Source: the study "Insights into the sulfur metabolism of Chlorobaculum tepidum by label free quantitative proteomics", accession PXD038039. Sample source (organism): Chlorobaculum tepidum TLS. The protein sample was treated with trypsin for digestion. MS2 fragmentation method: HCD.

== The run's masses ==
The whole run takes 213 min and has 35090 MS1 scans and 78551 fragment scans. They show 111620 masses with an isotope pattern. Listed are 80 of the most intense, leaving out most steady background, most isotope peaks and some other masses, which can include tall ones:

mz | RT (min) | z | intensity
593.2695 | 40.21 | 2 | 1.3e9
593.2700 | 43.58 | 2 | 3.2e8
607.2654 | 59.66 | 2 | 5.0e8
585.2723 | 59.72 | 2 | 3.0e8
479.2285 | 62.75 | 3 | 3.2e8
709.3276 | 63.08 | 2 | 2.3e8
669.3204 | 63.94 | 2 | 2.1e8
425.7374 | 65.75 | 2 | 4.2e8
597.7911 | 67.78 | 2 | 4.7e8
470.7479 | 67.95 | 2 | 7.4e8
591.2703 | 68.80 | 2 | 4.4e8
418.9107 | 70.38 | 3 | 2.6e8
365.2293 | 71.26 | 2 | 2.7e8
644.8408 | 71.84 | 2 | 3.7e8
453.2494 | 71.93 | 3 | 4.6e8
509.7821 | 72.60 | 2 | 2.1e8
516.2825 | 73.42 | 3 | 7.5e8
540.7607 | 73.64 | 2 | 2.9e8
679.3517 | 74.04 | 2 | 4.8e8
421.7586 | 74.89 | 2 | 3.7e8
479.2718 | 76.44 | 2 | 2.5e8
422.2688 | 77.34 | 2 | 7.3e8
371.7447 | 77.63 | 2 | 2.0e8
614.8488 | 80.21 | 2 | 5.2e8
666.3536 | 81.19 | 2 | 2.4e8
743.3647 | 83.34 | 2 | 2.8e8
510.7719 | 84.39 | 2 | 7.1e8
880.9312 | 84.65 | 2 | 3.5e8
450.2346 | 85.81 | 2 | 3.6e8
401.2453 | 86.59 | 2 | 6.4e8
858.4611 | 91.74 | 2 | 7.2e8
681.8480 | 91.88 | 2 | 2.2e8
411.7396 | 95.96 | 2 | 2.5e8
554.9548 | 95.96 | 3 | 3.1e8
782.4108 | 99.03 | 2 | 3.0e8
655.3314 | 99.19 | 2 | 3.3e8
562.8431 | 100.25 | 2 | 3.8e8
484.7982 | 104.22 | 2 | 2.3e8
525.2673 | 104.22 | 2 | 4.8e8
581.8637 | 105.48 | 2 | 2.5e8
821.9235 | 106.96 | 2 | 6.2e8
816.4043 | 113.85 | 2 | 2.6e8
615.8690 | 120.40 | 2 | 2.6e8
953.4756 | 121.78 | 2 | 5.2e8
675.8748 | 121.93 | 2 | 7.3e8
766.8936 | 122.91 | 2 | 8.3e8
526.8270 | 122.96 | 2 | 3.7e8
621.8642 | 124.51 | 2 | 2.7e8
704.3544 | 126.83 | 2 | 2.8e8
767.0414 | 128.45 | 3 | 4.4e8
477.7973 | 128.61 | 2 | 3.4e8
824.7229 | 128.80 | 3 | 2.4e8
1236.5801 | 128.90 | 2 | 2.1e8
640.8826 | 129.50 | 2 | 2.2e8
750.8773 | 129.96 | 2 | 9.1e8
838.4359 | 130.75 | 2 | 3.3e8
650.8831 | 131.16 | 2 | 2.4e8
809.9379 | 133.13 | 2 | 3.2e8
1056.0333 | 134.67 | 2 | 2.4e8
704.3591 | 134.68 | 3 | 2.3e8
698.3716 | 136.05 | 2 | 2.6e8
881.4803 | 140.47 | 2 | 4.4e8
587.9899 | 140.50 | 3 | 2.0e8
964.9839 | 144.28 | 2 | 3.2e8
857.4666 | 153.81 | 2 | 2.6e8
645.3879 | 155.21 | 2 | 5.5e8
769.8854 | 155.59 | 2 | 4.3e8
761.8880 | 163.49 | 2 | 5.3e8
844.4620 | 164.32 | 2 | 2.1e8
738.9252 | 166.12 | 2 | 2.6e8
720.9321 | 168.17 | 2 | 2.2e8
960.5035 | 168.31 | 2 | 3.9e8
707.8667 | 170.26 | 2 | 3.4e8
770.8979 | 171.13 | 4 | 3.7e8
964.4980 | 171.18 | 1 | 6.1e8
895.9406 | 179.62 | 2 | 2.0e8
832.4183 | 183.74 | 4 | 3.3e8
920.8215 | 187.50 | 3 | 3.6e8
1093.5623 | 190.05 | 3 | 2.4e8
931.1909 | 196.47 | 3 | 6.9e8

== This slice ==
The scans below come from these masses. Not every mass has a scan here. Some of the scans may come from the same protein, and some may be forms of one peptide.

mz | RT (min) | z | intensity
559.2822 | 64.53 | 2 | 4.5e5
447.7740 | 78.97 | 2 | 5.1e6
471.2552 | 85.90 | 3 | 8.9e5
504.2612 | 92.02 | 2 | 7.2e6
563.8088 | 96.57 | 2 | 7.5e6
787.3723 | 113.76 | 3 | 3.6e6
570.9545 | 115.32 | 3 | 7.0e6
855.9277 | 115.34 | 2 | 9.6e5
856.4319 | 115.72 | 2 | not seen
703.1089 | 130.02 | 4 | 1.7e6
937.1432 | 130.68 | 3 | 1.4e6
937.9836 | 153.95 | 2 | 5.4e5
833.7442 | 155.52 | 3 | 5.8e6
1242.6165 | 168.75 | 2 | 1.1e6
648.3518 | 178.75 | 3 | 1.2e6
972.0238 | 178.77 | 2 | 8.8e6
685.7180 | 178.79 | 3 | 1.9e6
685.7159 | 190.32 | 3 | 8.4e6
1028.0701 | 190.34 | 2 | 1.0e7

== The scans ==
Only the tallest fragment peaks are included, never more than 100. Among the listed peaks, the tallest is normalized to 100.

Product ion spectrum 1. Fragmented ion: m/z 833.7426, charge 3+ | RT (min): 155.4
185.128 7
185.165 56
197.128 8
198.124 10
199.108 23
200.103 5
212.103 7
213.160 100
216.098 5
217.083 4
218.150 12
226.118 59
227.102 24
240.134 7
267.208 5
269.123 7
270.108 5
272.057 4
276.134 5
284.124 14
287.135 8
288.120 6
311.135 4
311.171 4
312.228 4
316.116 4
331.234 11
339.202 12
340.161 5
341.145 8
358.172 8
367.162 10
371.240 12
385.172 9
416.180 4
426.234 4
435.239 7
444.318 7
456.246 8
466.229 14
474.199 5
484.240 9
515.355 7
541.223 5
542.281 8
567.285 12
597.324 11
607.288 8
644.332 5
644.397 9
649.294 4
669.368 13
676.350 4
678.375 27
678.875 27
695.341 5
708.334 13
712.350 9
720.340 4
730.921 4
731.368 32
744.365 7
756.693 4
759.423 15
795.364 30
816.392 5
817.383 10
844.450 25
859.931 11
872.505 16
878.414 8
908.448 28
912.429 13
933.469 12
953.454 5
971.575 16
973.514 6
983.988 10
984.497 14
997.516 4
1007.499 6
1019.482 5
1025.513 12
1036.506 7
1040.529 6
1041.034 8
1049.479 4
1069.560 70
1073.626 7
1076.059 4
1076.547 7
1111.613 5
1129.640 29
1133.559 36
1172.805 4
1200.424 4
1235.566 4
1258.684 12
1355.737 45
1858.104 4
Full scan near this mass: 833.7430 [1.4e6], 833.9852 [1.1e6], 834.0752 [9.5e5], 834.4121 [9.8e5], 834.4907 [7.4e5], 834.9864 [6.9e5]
Likeliest peptide: GTQAQYISEAFGIPQISTGDM[Oxidation]LR (0.99)
From: Adenylate kinase (adk, Q8KD69)
What each peak is: y10-CH4SO (1069.560), y10 (1133.559), y7-CH4SO (731.368), y7 (795.364), y8 (908.448), y8-CH4SO (844.450), y6 (708.334), y10++ (567.285), y3-CH4SO (371.240), y5 (607.288), b3 (287.135), b4 (358.172), b4-NH3 (341.145), b3-H2O (269.123), b7-H2O (744.365), y3 (435.239), y9 (1036.506), y18++ (1007.499), y9-NH3 (1019.482), y6-CH4SO (644.332), b3-NH3 (270.108), b4-H2O (340.161), b6 (649.294), b12-H2O (1235.566), b10 (1049.479)
Looks chimeric with: VLVPEGTVIDEALLAK [z=2] - b2 (213.160), y2 (218.150), b3 (312.228), y3 (331.234), y4 (444.318), y5 (515.355), y6 (644.397), y7 (759.423), y8 (872.505), y9 (971.575), y11 (1129.640), y12 (1258.684), y13 (1355.737)

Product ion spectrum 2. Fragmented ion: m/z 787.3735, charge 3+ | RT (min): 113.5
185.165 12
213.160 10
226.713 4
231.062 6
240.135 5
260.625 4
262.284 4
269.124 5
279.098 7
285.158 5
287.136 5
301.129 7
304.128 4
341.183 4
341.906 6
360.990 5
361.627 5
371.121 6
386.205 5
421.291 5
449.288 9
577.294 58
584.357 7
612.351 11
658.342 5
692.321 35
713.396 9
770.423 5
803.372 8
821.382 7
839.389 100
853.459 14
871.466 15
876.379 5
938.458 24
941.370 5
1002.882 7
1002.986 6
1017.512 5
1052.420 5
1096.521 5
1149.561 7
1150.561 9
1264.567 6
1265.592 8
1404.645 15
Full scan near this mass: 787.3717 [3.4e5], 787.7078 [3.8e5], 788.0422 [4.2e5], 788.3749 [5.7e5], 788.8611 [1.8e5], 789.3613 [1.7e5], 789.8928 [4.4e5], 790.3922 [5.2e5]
Likeliest peptide: VLVHYTGTYDDGTVFDSSVER (0.99)
From: Peptidyl-prolyl cis-trans isomerase (CT1896, Q8KB93)
What each peak is: y7 (839.389), y5 (577.294), y6 (692.321), y8 (938.458), b8 (871.466), b13-H2O (1404.645), b8-H2O (853.459), a2 (185.165), b5 (612.351), b2 (213.160), b4 (449.288), b10 isotope (1150.561), b6 (713.396), a5 (584.357), b10 (1149.561), y7-H2O (821.382), internal-HY (301.129), internal-YD (279.098), internal-DD (231.062), b7 (770.423), y10 (1096.521), y2-NH3 (287.136), a4 (421.291), y3-NH3 (386.205)

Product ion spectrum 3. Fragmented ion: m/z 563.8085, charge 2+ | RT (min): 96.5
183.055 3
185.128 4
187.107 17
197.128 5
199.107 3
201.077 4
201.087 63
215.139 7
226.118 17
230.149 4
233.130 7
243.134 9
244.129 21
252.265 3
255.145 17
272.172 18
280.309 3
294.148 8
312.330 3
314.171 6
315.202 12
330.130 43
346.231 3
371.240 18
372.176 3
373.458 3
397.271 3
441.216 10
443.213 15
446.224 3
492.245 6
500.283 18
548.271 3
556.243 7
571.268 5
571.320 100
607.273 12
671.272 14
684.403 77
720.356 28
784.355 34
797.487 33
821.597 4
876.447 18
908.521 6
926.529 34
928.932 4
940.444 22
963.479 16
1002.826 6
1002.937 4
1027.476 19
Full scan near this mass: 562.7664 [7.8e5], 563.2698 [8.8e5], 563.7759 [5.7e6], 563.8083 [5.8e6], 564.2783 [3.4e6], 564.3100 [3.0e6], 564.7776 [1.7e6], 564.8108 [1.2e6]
Likeliest peptide: AEELIAEVPR (0.99)
From: Peptidyl-prolyl cis-trans isomerase (CT1896, Q8KB93)
What each peak is: y5 (571.320), y6 (684.403), b2 (201.087), b3 (330.130), y8 (926.529), y7 (797.487), y2 (272.172), y3 (371.240), y4 (500.283), y2-NH3 (255.145), b4 (443.213), internal-EL (243.134), internal-EL-CO (215.139), internal-IAE (314.171), y8-H2O (908.521), internal-VP (197.128), internal-IA (185.128), internal-EEL (372.176)
Looks chimeric with: VSGVLDDFM[Oxidation]K [z=2] - b2 (187.107), b3 (244.129), y2 (294.148), y3 (441.216), y4 (556.243), y5 (671.272), y6 (784.355), y8 (940.444), y9 (1027.476)

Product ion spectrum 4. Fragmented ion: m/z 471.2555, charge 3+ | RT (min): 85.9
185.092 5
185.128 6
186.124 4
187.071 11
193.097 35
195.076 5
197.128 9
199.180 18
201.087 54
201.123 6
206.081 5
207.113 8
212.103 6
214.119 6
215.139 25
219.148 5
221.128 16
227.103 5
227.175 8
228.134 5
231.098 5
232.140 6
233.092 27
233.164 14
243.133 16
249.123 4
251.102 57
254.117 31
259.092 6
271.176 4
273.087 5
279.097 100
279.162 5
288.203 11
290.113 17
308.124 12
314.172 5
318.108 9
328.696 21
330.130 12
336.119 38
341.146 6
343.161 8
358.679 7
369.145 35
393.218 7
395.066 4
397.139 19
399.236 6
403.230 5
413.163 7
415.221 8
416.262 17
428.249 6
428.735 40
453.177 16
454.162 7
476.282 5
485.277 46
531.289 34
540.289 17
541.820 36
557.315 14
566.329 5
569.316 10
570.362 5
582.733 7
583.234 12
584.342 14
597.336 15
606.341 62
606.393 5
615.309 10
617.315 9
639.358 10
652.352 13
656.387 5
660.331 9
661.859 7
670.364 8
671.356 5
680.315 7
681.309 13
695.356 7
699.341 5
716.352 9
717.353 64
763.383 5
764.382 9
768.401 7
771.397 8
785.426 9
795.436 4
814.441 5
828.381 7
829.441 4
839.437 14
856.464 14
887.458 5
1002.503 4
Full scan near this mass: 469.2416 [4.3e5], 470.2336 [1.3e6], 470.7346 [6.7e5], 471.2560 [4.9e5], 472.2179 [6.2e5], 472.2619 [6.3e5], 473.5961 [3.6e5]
Relative to scan 3, the neutral mass is about 285.14 Da heavier. Shared peaks include scan 3's b2 and b3. Moved by the same mass: that scan's y2 to 557.315 (y4 here), y3 to 656.387 (y5 here), y4 to 785.426 (y6 here), y5 to 856.464 (y7 here).
Likeliest peptide: AEELIAEVPRER (0.99)
From: Peptidyl-prolyl cis-trans isomerase (CT1896, Q8KB93)
What each peak is: y10++ (606.341), b2 (201.087), y8++ (485.277), y7++ (428.735), y9++ (541.820), y5++ (328.696), y4-NH3 (540.289), y10-H2O++ (597.336), y7 (856.464), y7-NH3 (839.437), y4 (557.315), b3 (330.130), y5-NH3 (639.358), y6 (785.426), y11-H2O++ (661.859), y6-NH3 (768.401), y6++ (393.218), y5 (656.387), internal-IAE (314.172), y4++ (279.162)
Looks chimeric with: LKDAVGIGEDQLR [z=3] - y2 (288.203), y3 (416.262), b4 (428.249), y4 (531.289), b6 (584.342), y5 (660.331), y6 (717.353), y8 (887.458)

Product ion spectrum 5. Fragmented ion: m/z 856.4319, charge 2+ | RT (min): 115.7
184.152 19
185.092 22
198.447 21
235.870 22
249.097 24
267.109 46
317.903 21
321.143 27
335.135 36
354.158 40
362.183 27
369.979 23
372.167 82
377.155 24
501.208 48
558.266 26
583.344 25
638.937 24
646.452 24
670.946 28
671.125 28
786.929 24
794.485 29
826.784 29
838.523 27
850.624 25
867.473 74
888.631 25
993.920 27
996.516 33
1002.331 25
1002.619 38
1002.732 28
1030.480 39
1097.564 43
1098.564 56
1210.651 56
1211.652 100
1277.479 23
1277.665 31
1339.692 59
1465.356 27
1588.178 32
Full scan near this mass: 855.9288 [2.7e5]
Likeliest peptide: AYHELTEPLVGYYR picked at isotope +1 (0.90)
From: Adenylate kinase (adk, Q8KD69)
What each peak is: y10 isotope (1211.652), b3 (372.167), y7 (867.473), y11 (1339.692), y10 (1210.651), y9 isotope (1098.564), b4 (501.208), y9 (1097.564), b3-H2O (354.158), y8 (996.516), y4 (558.266)

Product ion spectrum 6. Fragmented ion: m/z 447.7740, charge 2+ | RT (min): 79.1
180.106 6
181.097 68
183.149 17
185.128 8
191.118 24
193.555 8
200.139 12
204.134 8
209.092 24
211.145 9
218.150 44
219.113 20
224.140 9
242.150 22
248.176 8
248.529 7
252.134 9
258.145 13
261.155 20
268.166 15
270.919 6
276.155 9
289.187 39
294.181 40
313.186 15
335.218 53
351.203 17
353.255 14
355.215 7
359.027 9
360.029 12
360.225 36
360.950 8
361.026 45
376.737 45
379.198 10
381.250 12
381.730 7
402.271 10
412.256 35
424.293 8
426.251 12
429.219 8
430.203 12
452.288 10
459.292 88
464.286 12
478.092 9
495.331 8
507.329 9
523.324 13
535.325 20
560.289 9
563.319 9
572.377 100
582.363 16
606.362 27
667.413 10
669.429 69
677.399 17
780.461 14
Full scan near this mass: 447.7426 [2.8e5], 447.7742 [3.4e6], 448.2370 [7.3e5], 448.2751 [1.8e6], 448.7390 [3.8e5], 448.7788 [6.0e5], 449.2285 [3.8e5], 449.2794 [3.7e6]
Likeliest peptide: AAT[Dehydrated]PLGLAAK (0.90)
From: Adenylate kinase (adk, Q8KD69)
What each peak is: y6 (572.377), y5 (459.292), y7 (669.429), internal-T[Dehydrated]P (181.097), y7++ (335.218), y8++ (376.737), y2 (218.150), internal-T[Dehydrated]PL (294.181), y3 (289.187), y9++ (412.256), b7 (606.362), internal-GLA (242.150), internal-PL-CO (183.149), internal-T[Dehydrated]PLG (351.203), b8 (677.399), internal-PLG (268.166), internal-GLAA (313.186), internal-PLGLAA (523.324), y2-H2O (200.139), internal-PLGL (381.250), internal-PLGLA (452.288), y4 (402.271), internal-AT[Dehydrated]P (252.134), internal-PL (211.145), internal-LA (185.128)

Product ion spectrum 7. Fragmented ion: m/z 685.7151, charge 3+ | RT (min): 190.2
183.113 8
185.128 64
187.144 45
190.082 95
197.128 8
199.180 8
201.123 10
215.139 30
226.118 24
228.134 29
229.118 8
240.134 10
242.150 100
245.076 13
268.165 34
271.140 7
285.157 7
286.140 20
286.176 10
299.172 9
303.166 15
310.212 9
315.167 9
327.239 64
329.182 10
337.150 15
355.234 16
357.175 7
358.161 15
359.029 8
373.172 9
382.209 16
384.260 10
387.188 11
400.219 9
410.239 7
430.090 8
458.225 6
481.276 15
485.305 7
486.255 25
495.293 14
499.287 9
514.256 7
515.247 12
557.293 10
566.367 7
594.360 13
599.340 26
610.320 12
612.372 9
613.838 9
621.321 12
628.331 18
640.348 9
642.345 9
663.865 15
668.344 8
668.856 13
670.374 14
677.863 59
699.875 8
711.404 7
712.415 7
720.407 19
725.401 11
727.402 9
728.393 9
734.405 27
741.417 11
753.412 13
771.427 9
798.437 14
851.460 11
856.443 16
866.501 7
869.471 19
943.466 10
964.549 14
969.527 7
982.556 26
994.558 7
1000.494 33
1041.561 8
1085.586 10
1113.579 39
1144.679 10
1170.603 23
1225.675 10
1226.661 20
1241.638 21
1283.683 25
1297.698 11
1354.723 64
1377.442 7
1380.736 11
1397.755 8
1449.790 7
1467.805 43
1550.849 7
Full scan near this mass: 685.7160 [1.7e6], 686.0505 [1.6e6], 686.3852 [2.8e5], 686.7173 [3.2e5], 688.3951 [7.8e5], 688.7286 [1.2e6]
Likeliest peptide: IAGIGTVEQIKDEIIATLNG (0.99)
From: Adenylate kinase (adk, Q8KD69)
What each peak is: b3 (242.150), y2 (190.082), a4 (327.239), b2 (185.128), b13 (1354.723), b13++ (677.863), b14 (1467.805), internal-IAT-H2O (268.165), internal-GIG (228.134), b14++ (734.405), b10 (982.556), internal-IKDE (486.255), y3-NH3 (286.140), b9 (869.471), b4 (355.234), y3 (303.166), internal-DEI (358.161), b6-H2O (495.293), b10-H2O (964.549), b13-H2O++ (668.856), b7-H2O (594.360), y12-NH3 (1297.698), b9-H2O (851.460), b8 (741.417), b14-H2O++ (725.401), y4-NH3 (387.188), b12 (1225.675), internal-IAT (286.176), internal-TLN (329.182), internal-EQIK (499.287), internal-ATLN (400.219), internal-KDE (373.172), internal-AGIG (299.172), b7 (612.372), internal-VEQ (357.175), y3-H2O (285.157), b14-H2O (1449.790), y5-NH3 (458.225)

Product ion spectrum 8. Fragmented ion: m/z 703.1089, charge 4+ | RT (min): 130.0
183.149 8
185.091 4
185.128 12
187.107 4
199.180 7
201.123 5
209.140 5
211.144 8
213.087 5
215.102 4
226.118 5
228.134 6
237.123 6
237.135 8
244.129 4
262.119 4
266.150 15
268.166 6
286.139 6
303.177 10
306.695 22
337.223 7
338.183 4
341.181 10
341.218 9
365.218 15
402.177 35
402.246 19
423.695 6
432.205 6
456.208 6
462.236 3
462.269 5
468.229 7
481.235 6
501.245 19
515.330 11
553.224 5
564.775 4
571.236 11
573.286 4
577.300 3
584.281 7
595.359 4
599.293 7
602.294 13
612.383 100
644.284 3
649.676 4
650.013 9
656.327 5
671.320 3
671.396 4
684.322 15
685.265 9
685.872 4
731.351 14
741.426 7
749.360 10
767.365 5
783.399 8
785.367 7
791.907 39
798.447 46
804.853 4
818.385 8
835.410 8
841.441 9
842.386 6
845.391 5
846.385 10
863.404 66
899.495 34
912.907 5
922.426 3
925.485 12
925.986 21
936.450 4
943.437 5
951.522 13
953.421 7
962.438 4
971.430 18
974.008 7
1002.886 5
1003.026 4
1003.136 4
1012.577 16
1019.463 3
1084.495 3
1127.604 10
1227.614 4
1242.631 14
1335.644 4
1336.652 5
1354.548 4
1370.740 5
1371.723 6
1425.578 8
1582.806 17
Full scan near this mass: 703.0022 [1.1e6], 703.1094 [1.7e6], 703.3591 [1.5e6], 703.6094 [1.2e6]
Likeliest peptide: TYHVTFNPPAVPDKDDLTGEPLVQR (0.99)
From: Adenylate kinase (adk, Q8KD69)
What each peak is: y5 (612.383), b7 (863.404), y7 (798.447), y14++ (791.907), b3 (402.177), y8 (899.495), y5++ (306.695), y17++ isotope (925.986), y3 (402.246), b4 (501.245), y14 (1582.806), y9 (1012.577), internal-PPA (266.150), internal-PDKDDL (684.322), internal-PPAV (365.218), y11 (1242.631), b6-H2O (731.351), b5 (602.294), y17++ (925.485), y4 (515.330), internal-PDKDD (571.236), y2 (303.177), internal-PDK (341.181), b6 (749.360), y10 (1127.604), b7-NH3 (846.385), y15++ (841.441), internal-LVQ (341.218), internal-PL (211.144), internal-PL-CO (183.149), internal-HV (237.135), a7 (835.410), y14-NH3++ (783.399), y18++ (974.008), y6 (741.426), b5-H2O (584.281), b7++ (432.205), b7-NH3++ (423.695), internal-PAV (268.166), internal-VQ (228.134), a2 (237.123), internal-PDKD (456.208), b7-H2O (845.391), internal-PD (213.087), internal-HV-CO (209.140), internal-PPAVP (462.269), internal-VT (201.123), b8-NH3 (943.437), internal-FN (262.119), b10++ (564.775), internal-PD-CO (185.091), internal-DK (244.129), y5-NH3 (595.359), b11 (1227.614), internal-HVT (338.183), y12++ (685.872), y18+++ (649.676), internal-PPAVPD (577.300), internal-VTFN (462.236)

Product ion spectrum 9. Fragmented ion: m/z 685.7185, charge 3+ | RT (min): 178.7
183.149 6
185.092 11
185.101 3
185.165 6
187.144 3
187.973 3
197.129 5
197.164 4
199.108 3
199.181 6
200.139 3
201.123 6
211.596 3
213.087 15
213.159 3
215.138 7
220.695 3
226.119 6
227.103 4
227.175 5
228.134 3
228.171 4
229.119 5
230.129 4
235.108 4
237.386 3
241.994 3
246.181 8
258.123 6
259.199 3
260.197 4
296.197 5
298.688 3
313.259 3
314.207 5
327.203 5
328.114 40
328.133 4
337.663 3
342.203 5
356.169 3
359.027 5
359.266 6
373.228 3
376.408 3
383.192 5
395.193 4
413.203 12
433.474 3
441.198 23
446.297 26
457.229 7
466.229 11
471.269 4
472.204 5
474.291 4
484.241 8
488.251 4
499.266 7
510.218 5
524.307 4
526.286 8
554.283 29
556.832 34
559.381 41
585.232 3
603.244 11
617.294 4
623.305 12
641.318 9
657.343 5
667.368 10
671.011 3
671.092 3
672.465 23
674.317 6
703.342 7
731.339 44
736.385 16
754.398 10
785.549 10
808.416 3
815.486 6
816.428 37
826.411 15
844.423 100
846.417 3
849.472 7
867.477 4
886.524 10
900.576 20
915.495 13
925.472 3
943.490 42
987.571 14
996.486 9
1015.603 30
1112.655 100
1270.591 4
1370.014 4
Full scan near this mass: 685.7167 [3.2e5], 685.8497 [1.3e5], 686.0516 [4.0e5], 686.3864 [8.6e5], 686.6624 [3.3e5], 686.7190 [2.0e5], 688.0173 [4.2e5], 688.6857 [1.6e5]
Likeliest peptide: KIMDEGGLVPDDLIISLVK (0.99)
From: Adenylate kinase (adk, Q8KD69)
What each peak is: y10 (1112.655), b8 (844.423), b7 (731.339), b9 (943.490), y5 (559.381), internal-PDD (328.114), a8 (816.428), y10++ (556.832), y9 (1015.603), internal-PDDLI (554.283), y4 (446.297), y6 (672.465), internal-PDDL (441.198), y8 (900.576), internal-PD (213.087), b8-H2O (826.411), a9 (915.495), internal-PD-CO (185.092), y7 (785.549), internal-PDDLII (667.368), y2 (246.181), a7 (703.342), internal-DDLI (457.229), y4-NH3++ (215.138), internal-LV-CO (185.165), internal-LI-CO (199.181), b6 (674.317), y3 (359.266), internal-IS (201.123), internal-IIS-H2O (296.197), internal-DL (229.119), internal-LI (227.175), internal-VP (197.129), internal-DLI (342.203), internal-GGLV (327.203), internal-IIS (314.207), b12 (1270.591), b5 (617.294), b4 (488.251), y2-H2O (228.171), b3 (373.228), b6++ (337.663), internal-LV (213.159), b9-H2O (925.472), internal-GGL (228.134)

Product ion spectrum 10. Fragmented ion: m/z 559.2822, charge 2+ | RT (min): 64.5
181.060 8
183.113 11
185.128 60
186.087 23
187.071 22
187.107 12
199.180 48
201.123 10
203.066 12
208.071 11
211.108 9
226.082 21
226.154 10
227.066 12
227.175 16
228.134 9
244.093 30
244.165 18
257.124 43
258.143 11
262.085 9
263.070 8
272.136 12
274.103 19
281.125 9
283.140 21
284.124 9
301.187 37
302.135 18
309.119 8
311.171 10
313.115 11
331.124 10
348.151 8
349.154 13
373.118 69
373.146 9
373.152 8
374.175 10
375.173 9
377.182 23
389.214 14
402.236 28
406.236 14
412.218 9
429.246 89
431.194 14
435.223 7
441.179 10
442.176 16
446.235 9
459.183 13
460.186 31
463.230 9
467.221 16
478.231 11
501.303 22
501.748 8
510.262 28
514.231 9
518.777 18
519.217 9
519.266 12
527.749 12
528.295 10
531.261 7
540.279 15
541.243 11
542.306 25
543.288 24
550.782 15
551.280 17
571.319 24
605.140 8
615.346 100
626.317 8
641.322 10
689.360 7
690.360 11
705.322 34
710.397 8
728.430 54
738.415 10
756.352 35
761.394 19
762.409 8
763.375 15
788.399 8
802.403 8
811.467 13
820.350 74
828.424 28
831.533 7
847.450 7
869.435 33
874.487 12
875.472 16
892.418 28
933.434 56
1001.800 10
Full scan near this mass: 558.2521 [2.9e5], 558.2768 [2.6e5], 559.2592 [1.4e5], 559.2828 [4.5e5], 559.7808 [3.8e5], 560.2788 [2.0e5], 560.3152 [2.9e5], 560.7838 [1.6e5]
Likeliest peptide: ALLDM[Oxidation]EPGQK (0.90)
From: Peptidyl-prolyl cis-trans isomerase (CT1896, Q8KB93)
What each peak is: y4 (429.246), y7 (820.350), b2 (185.128), y8 (933.434), y7-CH4SO (756.352), y6 (705.322), y8-CH4SO (869.435), y8++ (467.221), y5-H2O (540.279), y2-NH3 (258.143), y6-CH4SO (641.322), y4-NH3 (412.218), y8-CH4SO++ (435.223)
Looks chimeric with: ENM[Oxidation]INVTGPK [z=2] - b2 (244.093), y2 (244.165), y3 (301.187), y4 (402.236), y5 (501.303), y6 (615.346), y7 (728.430)

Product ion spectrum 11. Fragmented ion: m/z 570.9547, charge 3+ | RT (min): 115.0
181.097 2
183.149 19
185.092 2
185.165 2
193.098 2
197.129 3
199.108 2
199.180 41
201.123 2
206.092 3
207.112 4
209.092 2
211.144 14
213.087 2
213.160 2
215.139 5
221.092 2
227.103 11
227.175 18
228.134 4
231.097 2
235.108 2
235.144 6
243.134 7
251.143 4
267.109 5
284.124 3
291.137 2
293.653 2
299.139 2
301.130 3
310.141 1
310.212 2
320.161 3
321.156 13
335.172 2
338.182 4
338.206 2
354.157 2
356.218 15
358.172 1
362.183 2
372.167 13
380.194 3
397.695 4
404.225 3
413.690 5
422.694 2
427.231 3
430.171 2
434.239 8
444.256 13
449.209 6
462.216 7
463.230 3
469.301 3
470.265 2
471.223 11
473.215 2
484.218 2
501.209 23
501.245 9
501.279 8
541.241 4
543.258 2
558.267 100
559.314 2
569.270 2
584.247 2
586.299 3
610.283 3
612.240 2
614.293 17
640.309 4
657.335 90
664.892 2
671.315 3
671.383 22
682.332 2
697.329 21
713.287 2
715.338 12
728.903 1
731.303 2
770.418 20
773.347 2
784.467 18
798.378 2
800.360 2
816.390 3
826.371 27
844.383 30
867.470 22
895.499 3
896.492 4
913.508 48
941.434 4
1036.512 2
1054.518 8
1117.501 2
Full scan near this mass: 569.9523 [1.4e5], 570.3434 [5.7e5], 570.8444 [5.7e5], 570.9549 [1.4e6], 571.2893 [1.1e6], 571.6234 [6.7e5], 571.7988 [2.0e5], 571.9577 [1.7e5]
Likeliest peptide: AYHELTEPLVGYYR (0.99)
From: Adenylate kinase (adk, Q8KD69)
What each peak is: y4 (558.267), y5 (657.335), b7 (844.383), b7-H2O (826.371), b4 (501.209), y7 (867.470), b6-H2O (697.329), y6 (770.418), internal-PL-CO (183.149), b5 (614.293), internal-PL (211.144), y2-NH3 (321.156), b3 (372.167), b6 (715.338), b8++ (471.223), internal-EP (227.103), y3 (501.245), b9 (1054.518), y7++ (434.239), b8-H2O++ (462.216), internal-EL (243.134), internal-LT (215.139), internal-HE (267.109), b7-H2O++ (413.690), y2 (338.182), y5-NH3 (640.309), y4-NH3 (541.241), a2 (207.112), b8 (941.434), a5 (586.299), a7 (816.390), internal-YH (301.130), internal-HEL (380.194), internal-VGY (320.161), internal-LT-H2O (197.129), b3-H2O (354.157), internal-TE (231.097), internal-LV-CO (185.165), internal-YHE (430.171), internal-EP-H2O (209.092), a4 (473.215), internal-GY-CO (193.098), internal-GY (221.092), internal-HEL-H2O (362.183), internal-EP-CO (199.108), y3-NH3 (484.218), b9-H2O (1036.512), internal-LV (213.160), b2 (235.108), b7++ (422.694), internal-PLV (310.212), internal-TE-H2O (213.087), internal-YHEL (543.258), b6++ (358.172)

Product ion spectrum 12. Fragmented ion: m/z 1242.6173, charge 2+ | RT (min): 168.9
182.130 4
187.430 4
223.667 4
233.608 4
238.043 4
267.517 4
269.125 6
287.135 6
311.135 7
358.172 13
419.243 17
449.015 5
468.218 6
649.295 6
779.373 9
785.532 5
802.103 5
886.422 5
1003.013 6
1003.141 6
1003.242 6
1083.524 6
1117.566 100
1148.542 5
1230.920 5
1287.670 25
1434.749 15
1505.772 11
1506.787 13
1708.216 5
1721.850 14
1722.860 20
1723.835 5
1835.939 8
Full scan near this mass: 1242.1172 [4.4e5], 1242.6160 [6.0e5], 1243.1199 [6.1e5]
Likeliest peptide: GTQAQYISEAFGIPQISTGDMLR picked at isotope +1 (0.90)
From: Adenylate kinase (adk, Q8KD69)
What each peak is: y10 (1117.566), y12 (1287.670), y16 isotope (1722.860), y3 (419.243), y13 (1434.749), y16 (1721.850), y14 isotope (1506.787), b4 (358.172), y14 (1505.772), y7 (779.373), b6 (649.295), b3-H2O (269.125), b3 (287.135), b5-H2O (468.218)

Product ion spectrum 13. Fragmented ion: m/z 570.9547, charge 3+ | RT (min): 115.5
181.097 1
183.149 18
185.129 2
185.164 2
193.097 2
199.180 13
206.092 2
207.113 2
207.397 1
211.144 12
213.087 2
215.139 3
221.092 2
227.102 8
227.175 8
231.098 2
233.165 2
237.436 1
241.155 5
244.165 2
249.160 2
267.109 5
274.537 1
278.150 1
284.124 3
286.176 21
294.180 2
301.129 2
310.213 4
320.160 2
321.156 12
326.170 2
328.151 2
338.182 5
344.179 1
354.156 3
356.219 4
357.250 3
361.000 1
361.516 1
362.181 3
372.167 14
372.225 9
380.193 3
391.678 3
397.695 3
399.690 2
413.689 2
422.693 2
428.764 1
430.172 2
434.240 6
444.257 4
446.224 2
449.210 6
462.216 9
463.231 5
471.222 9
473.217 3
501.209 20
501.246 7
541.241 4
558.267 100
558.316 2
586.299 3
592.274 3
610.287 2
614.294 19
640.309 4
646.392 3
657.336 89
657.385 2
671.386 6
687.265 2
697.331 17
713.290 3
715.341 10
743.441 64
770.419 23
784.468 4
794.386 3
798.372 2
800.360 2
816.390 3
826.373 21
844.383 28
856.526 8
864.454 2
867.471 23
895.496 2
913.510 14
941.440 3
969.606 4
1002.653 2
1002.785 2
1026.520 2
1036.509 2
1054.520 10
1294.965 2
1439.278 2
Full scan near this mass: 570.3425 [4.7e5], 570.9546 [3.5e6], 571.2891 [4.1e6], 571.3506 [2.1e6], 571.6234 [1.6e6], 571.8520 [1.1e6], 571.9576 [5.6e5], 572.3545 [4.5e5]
The same precursor as scan 11. The peaks in common include scan 11's b9, y2, y3, y4, y5, y6, y7 and y7++.
Likeliest peptide: AYHELTEPLVGYYR (0.99)
From: Adenylate kinase (adk, Q8KD69)
What each peak is: y4 (558.267), y5 (657.336), b7 (844.383), y6 (770.419), y7 (867.471), b7-H2O (826.373), b4 (501.209), b5 (614.294), internal-PL-CO (183.149), b6-H2O (697.331), b3 (372.167), internal-PL (211.144), y2-NH3 (321.156), b9 (1054.520), b6 (715.341), b8++ (471.222), b8-H2O++ (462.216), internal-EP (227.102), y3 (501.246), y7++ (434.240), internal-HE (267.109), y2 (338.182), y5-NH3 (640.309), y4-NH3 (541.241), internal-PLV (310.213), a4 (473.217), internal-HEL-H2O (362.181), a7 (816.390), b3-H2O (354.156), b8 (941.440), a5 (586.299), internal-HEL (380.193), internal-LT (215.139), a9 (1026.520), internal-YHE (430.172), internal-GY (221.092), a2 (207.113), internal-VGY (320.160), internal-ELT-H2O (326.170), b9-H2O (1036.509), b7++ (422.693), internal-TE-H2O (213.087), internal-YH (301.129), internal-GY-CO (193.097), b7-H2O++ (413.689), internal-TEP (328.151), internal-TE (231.098), internal-ELT (344.179)
Looks chimeric with: TALLPTVTAVR [z=2] - b3 (286.176), y6 (646.392), y7 (743.441), y8 (856.526), y9 (969.606)

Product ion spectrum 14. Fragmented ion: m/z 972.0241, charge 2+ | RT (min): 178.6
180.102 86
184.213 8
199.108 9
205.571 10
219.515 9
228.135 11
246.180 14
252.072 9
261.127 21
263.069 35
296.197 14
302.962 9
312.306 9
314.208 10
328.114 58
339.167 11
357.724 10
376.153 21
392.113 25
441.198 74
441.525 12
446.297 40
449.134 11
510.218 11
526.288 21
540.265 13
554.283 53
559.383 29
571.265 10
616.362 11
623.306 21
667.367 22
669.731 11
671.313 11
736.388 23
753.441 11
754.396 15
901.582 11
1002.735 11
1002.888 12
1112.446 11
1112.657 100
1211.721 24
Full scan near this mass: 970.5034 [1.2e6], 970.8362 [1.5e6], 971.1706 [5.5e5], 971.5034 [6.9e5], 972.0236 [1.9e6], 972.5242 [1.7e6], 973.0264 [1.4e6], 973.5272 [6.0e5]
Against scan 9, the neutral mass is about 112.10 Da lighter. Shared peaks include scan 9's y2, y4, y5 and y10. Shifted by that mass: that scan's b3 to 261.127 (b2 here), b4 to 376.153 (b3 here).
Likeliest peptide: IM[Oxidation]DEGGLVPDDLIISLVK (0.90)
From: Adenylate kinase (adk, Q8KD69)
What each peak is: y10 (1112.657), b4-CH4SO (441.198), internal-PDD (328.114), internal-PDDLI (554.283), y4 (446.297), y5 (559.383), internal-M[Oxidation]DE (392.113), y11 (1211.721), internal-PDDLII (667.367), b3 (376.153), b2 (261.127), internal-IIS-H2O (296.197), y2 (246.180), internal-GGL (228.135), internal-M[Oxidation]DEG (449.134), internal-IIS (314.208)

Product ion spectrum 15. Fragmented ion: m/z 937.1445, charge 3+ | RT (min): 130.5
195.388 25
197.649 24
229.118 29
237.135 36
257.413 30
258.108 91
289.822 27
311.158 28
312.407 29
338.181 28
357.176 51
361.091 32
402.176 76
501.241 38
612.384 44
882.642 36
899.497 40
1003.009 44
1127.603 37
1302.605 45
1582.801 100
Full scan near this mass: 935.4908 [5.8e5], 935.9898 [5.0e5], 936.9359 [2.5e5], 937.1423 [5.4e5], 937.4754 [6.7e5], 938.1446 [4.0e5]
The same neutral mass as scan 8, in a different charge state. Recurring here: that scan's b3, b4, y5, y8, y10 and y14.
Likeliest peptide: TYHVTFNPPAVPDKDDLTGEPLVQR (0.90)
From: Adenylate kinase (adk, Q8KD69)
What each peak is: y14 (1582.801), b3 (402.176), y5 (612.384), y8 (899.497), b4 (501.241), y10 (1127.603), internal-HVT (338.181)

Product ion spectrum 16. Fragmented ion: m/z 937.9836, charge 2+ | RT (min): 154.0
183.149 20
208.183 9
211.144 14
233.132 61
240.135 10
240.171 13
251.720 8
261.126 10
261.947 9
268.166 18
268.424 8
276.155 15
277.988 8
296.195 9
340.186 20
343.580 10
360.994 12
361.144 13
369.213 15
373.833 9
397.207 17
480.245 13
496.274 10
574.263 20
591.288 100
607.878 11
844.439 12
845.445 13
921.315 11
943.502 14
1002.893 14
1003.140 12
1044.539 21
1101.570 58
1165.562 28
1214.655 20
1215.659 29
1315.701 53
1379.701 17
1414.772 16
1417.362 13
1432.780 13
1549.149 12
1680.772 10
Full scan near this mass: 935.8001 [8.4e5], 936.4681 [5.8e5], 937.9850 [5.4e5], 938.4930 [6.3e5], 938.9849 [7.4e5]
Likeliest peptide: GPLEVTIGTGM[Oxidation]VIPGFDR (0.90)
From: Peptidyl-prolyl cis-trans isomerase (CT1896, Q8KB93)
What each peak is: y5 (591.288), y11-CH4SO (1101.570), y13-CH4SO (1315.701), y12-CH4SO isotope (1215.659), y11 (1165.562), y10-CH4SO (1044.539), internal-PLE (340.186), y12-CH4SO (1214.655), y5-NH3 (574.263), b3 (268.166), b4 (397.207), y13 (1379.701), y14-CH4SO (1414.772), a4 (369.213), y9-CH4SO (943.502), a3 (240.171), b5 (496.274)

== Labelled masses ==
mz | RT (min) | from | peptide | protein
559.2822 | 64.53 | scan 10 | ALLDM[Oxidation]EPGQK | Peptidyl-prolyl cis-trans isomerase (Q8KB93)
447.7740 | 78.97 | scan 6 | AAT[Dehydrated]PLGLAAK | adk
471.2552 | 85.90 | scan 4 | AEELIAEVPRER | Peptidyl-prolyl cis-trans isomerase (Q8KB93)
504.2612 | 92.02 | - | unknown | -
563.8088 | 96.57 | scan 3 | AEELIAEVPR | Peptidyl-prolyl cis-trans isomerase (Q8KB93)
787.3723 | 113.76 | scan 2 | VLVHYTGTYDDGTVFDSSVER | Peptidyl-prolyl cis-trans isomerase (Q8KB93)
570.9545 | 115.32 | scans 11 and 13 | AYHELTEPLVGYYR | adk
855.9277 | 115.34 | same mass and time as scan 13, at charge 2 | AYHELTEPLVGYYR | adk
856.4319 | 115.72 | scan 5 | AYHELTEPLVGYYR picked at isotope +1 | adk
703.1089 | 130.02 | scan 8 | TYHVTFNPPAVPDKDDLTGEPLVQR | adk
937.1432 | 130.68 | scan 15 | TYHVTFNPPAVPDKDDLTGEPLVQR | adk
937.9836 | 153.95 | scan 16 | GPLEVTIGTGM[Oxidation]VIPGFDR | Peptidyl-prolyl cis-trans isomerase (Q8KB93)
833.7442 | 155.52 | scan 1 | GTQAQYISEAFGIPQISTGDM[Oxidation]LR | adk
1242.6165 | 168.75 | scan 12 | GTQAQYISEAFGIPQISTGDMLR picked at isotope +1 | adk
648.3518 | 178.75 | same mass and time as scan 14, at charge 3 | IM[Oxidation]DEGGLVPDDLIISLVK | adk
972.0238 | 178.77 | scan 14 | IM[Oxidation]DEGGLVPDDLIISLVK | adk
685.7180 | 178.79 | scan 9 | KIMDEGGLVPDDLIISLVK | adk
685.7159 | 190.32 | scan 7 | IAGIGTVEQIKDEIIATLNG | adk
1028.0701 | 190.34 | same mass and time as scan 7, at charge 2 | IAGIGTVEQIKDEIIATLNG | adk

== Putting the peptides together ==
- Scans 1, 5, 6, 7, 8, 9, 11, 12, 13, 14 and 15: 7 peptides of Adenylate kinase (adk, Q8KD69). These scans cover residues 14-36, 41-69, 132-156, 170-183 and 199-218 of its 218 residues.
- Scans 2, 3, 4, 10 and 16: 5 peptides of Peptidyl-prolyl cis-trans isomerase (CT1896, Q8KB93). These scans cover residues 10-58 and 73-84 of its 142 residues.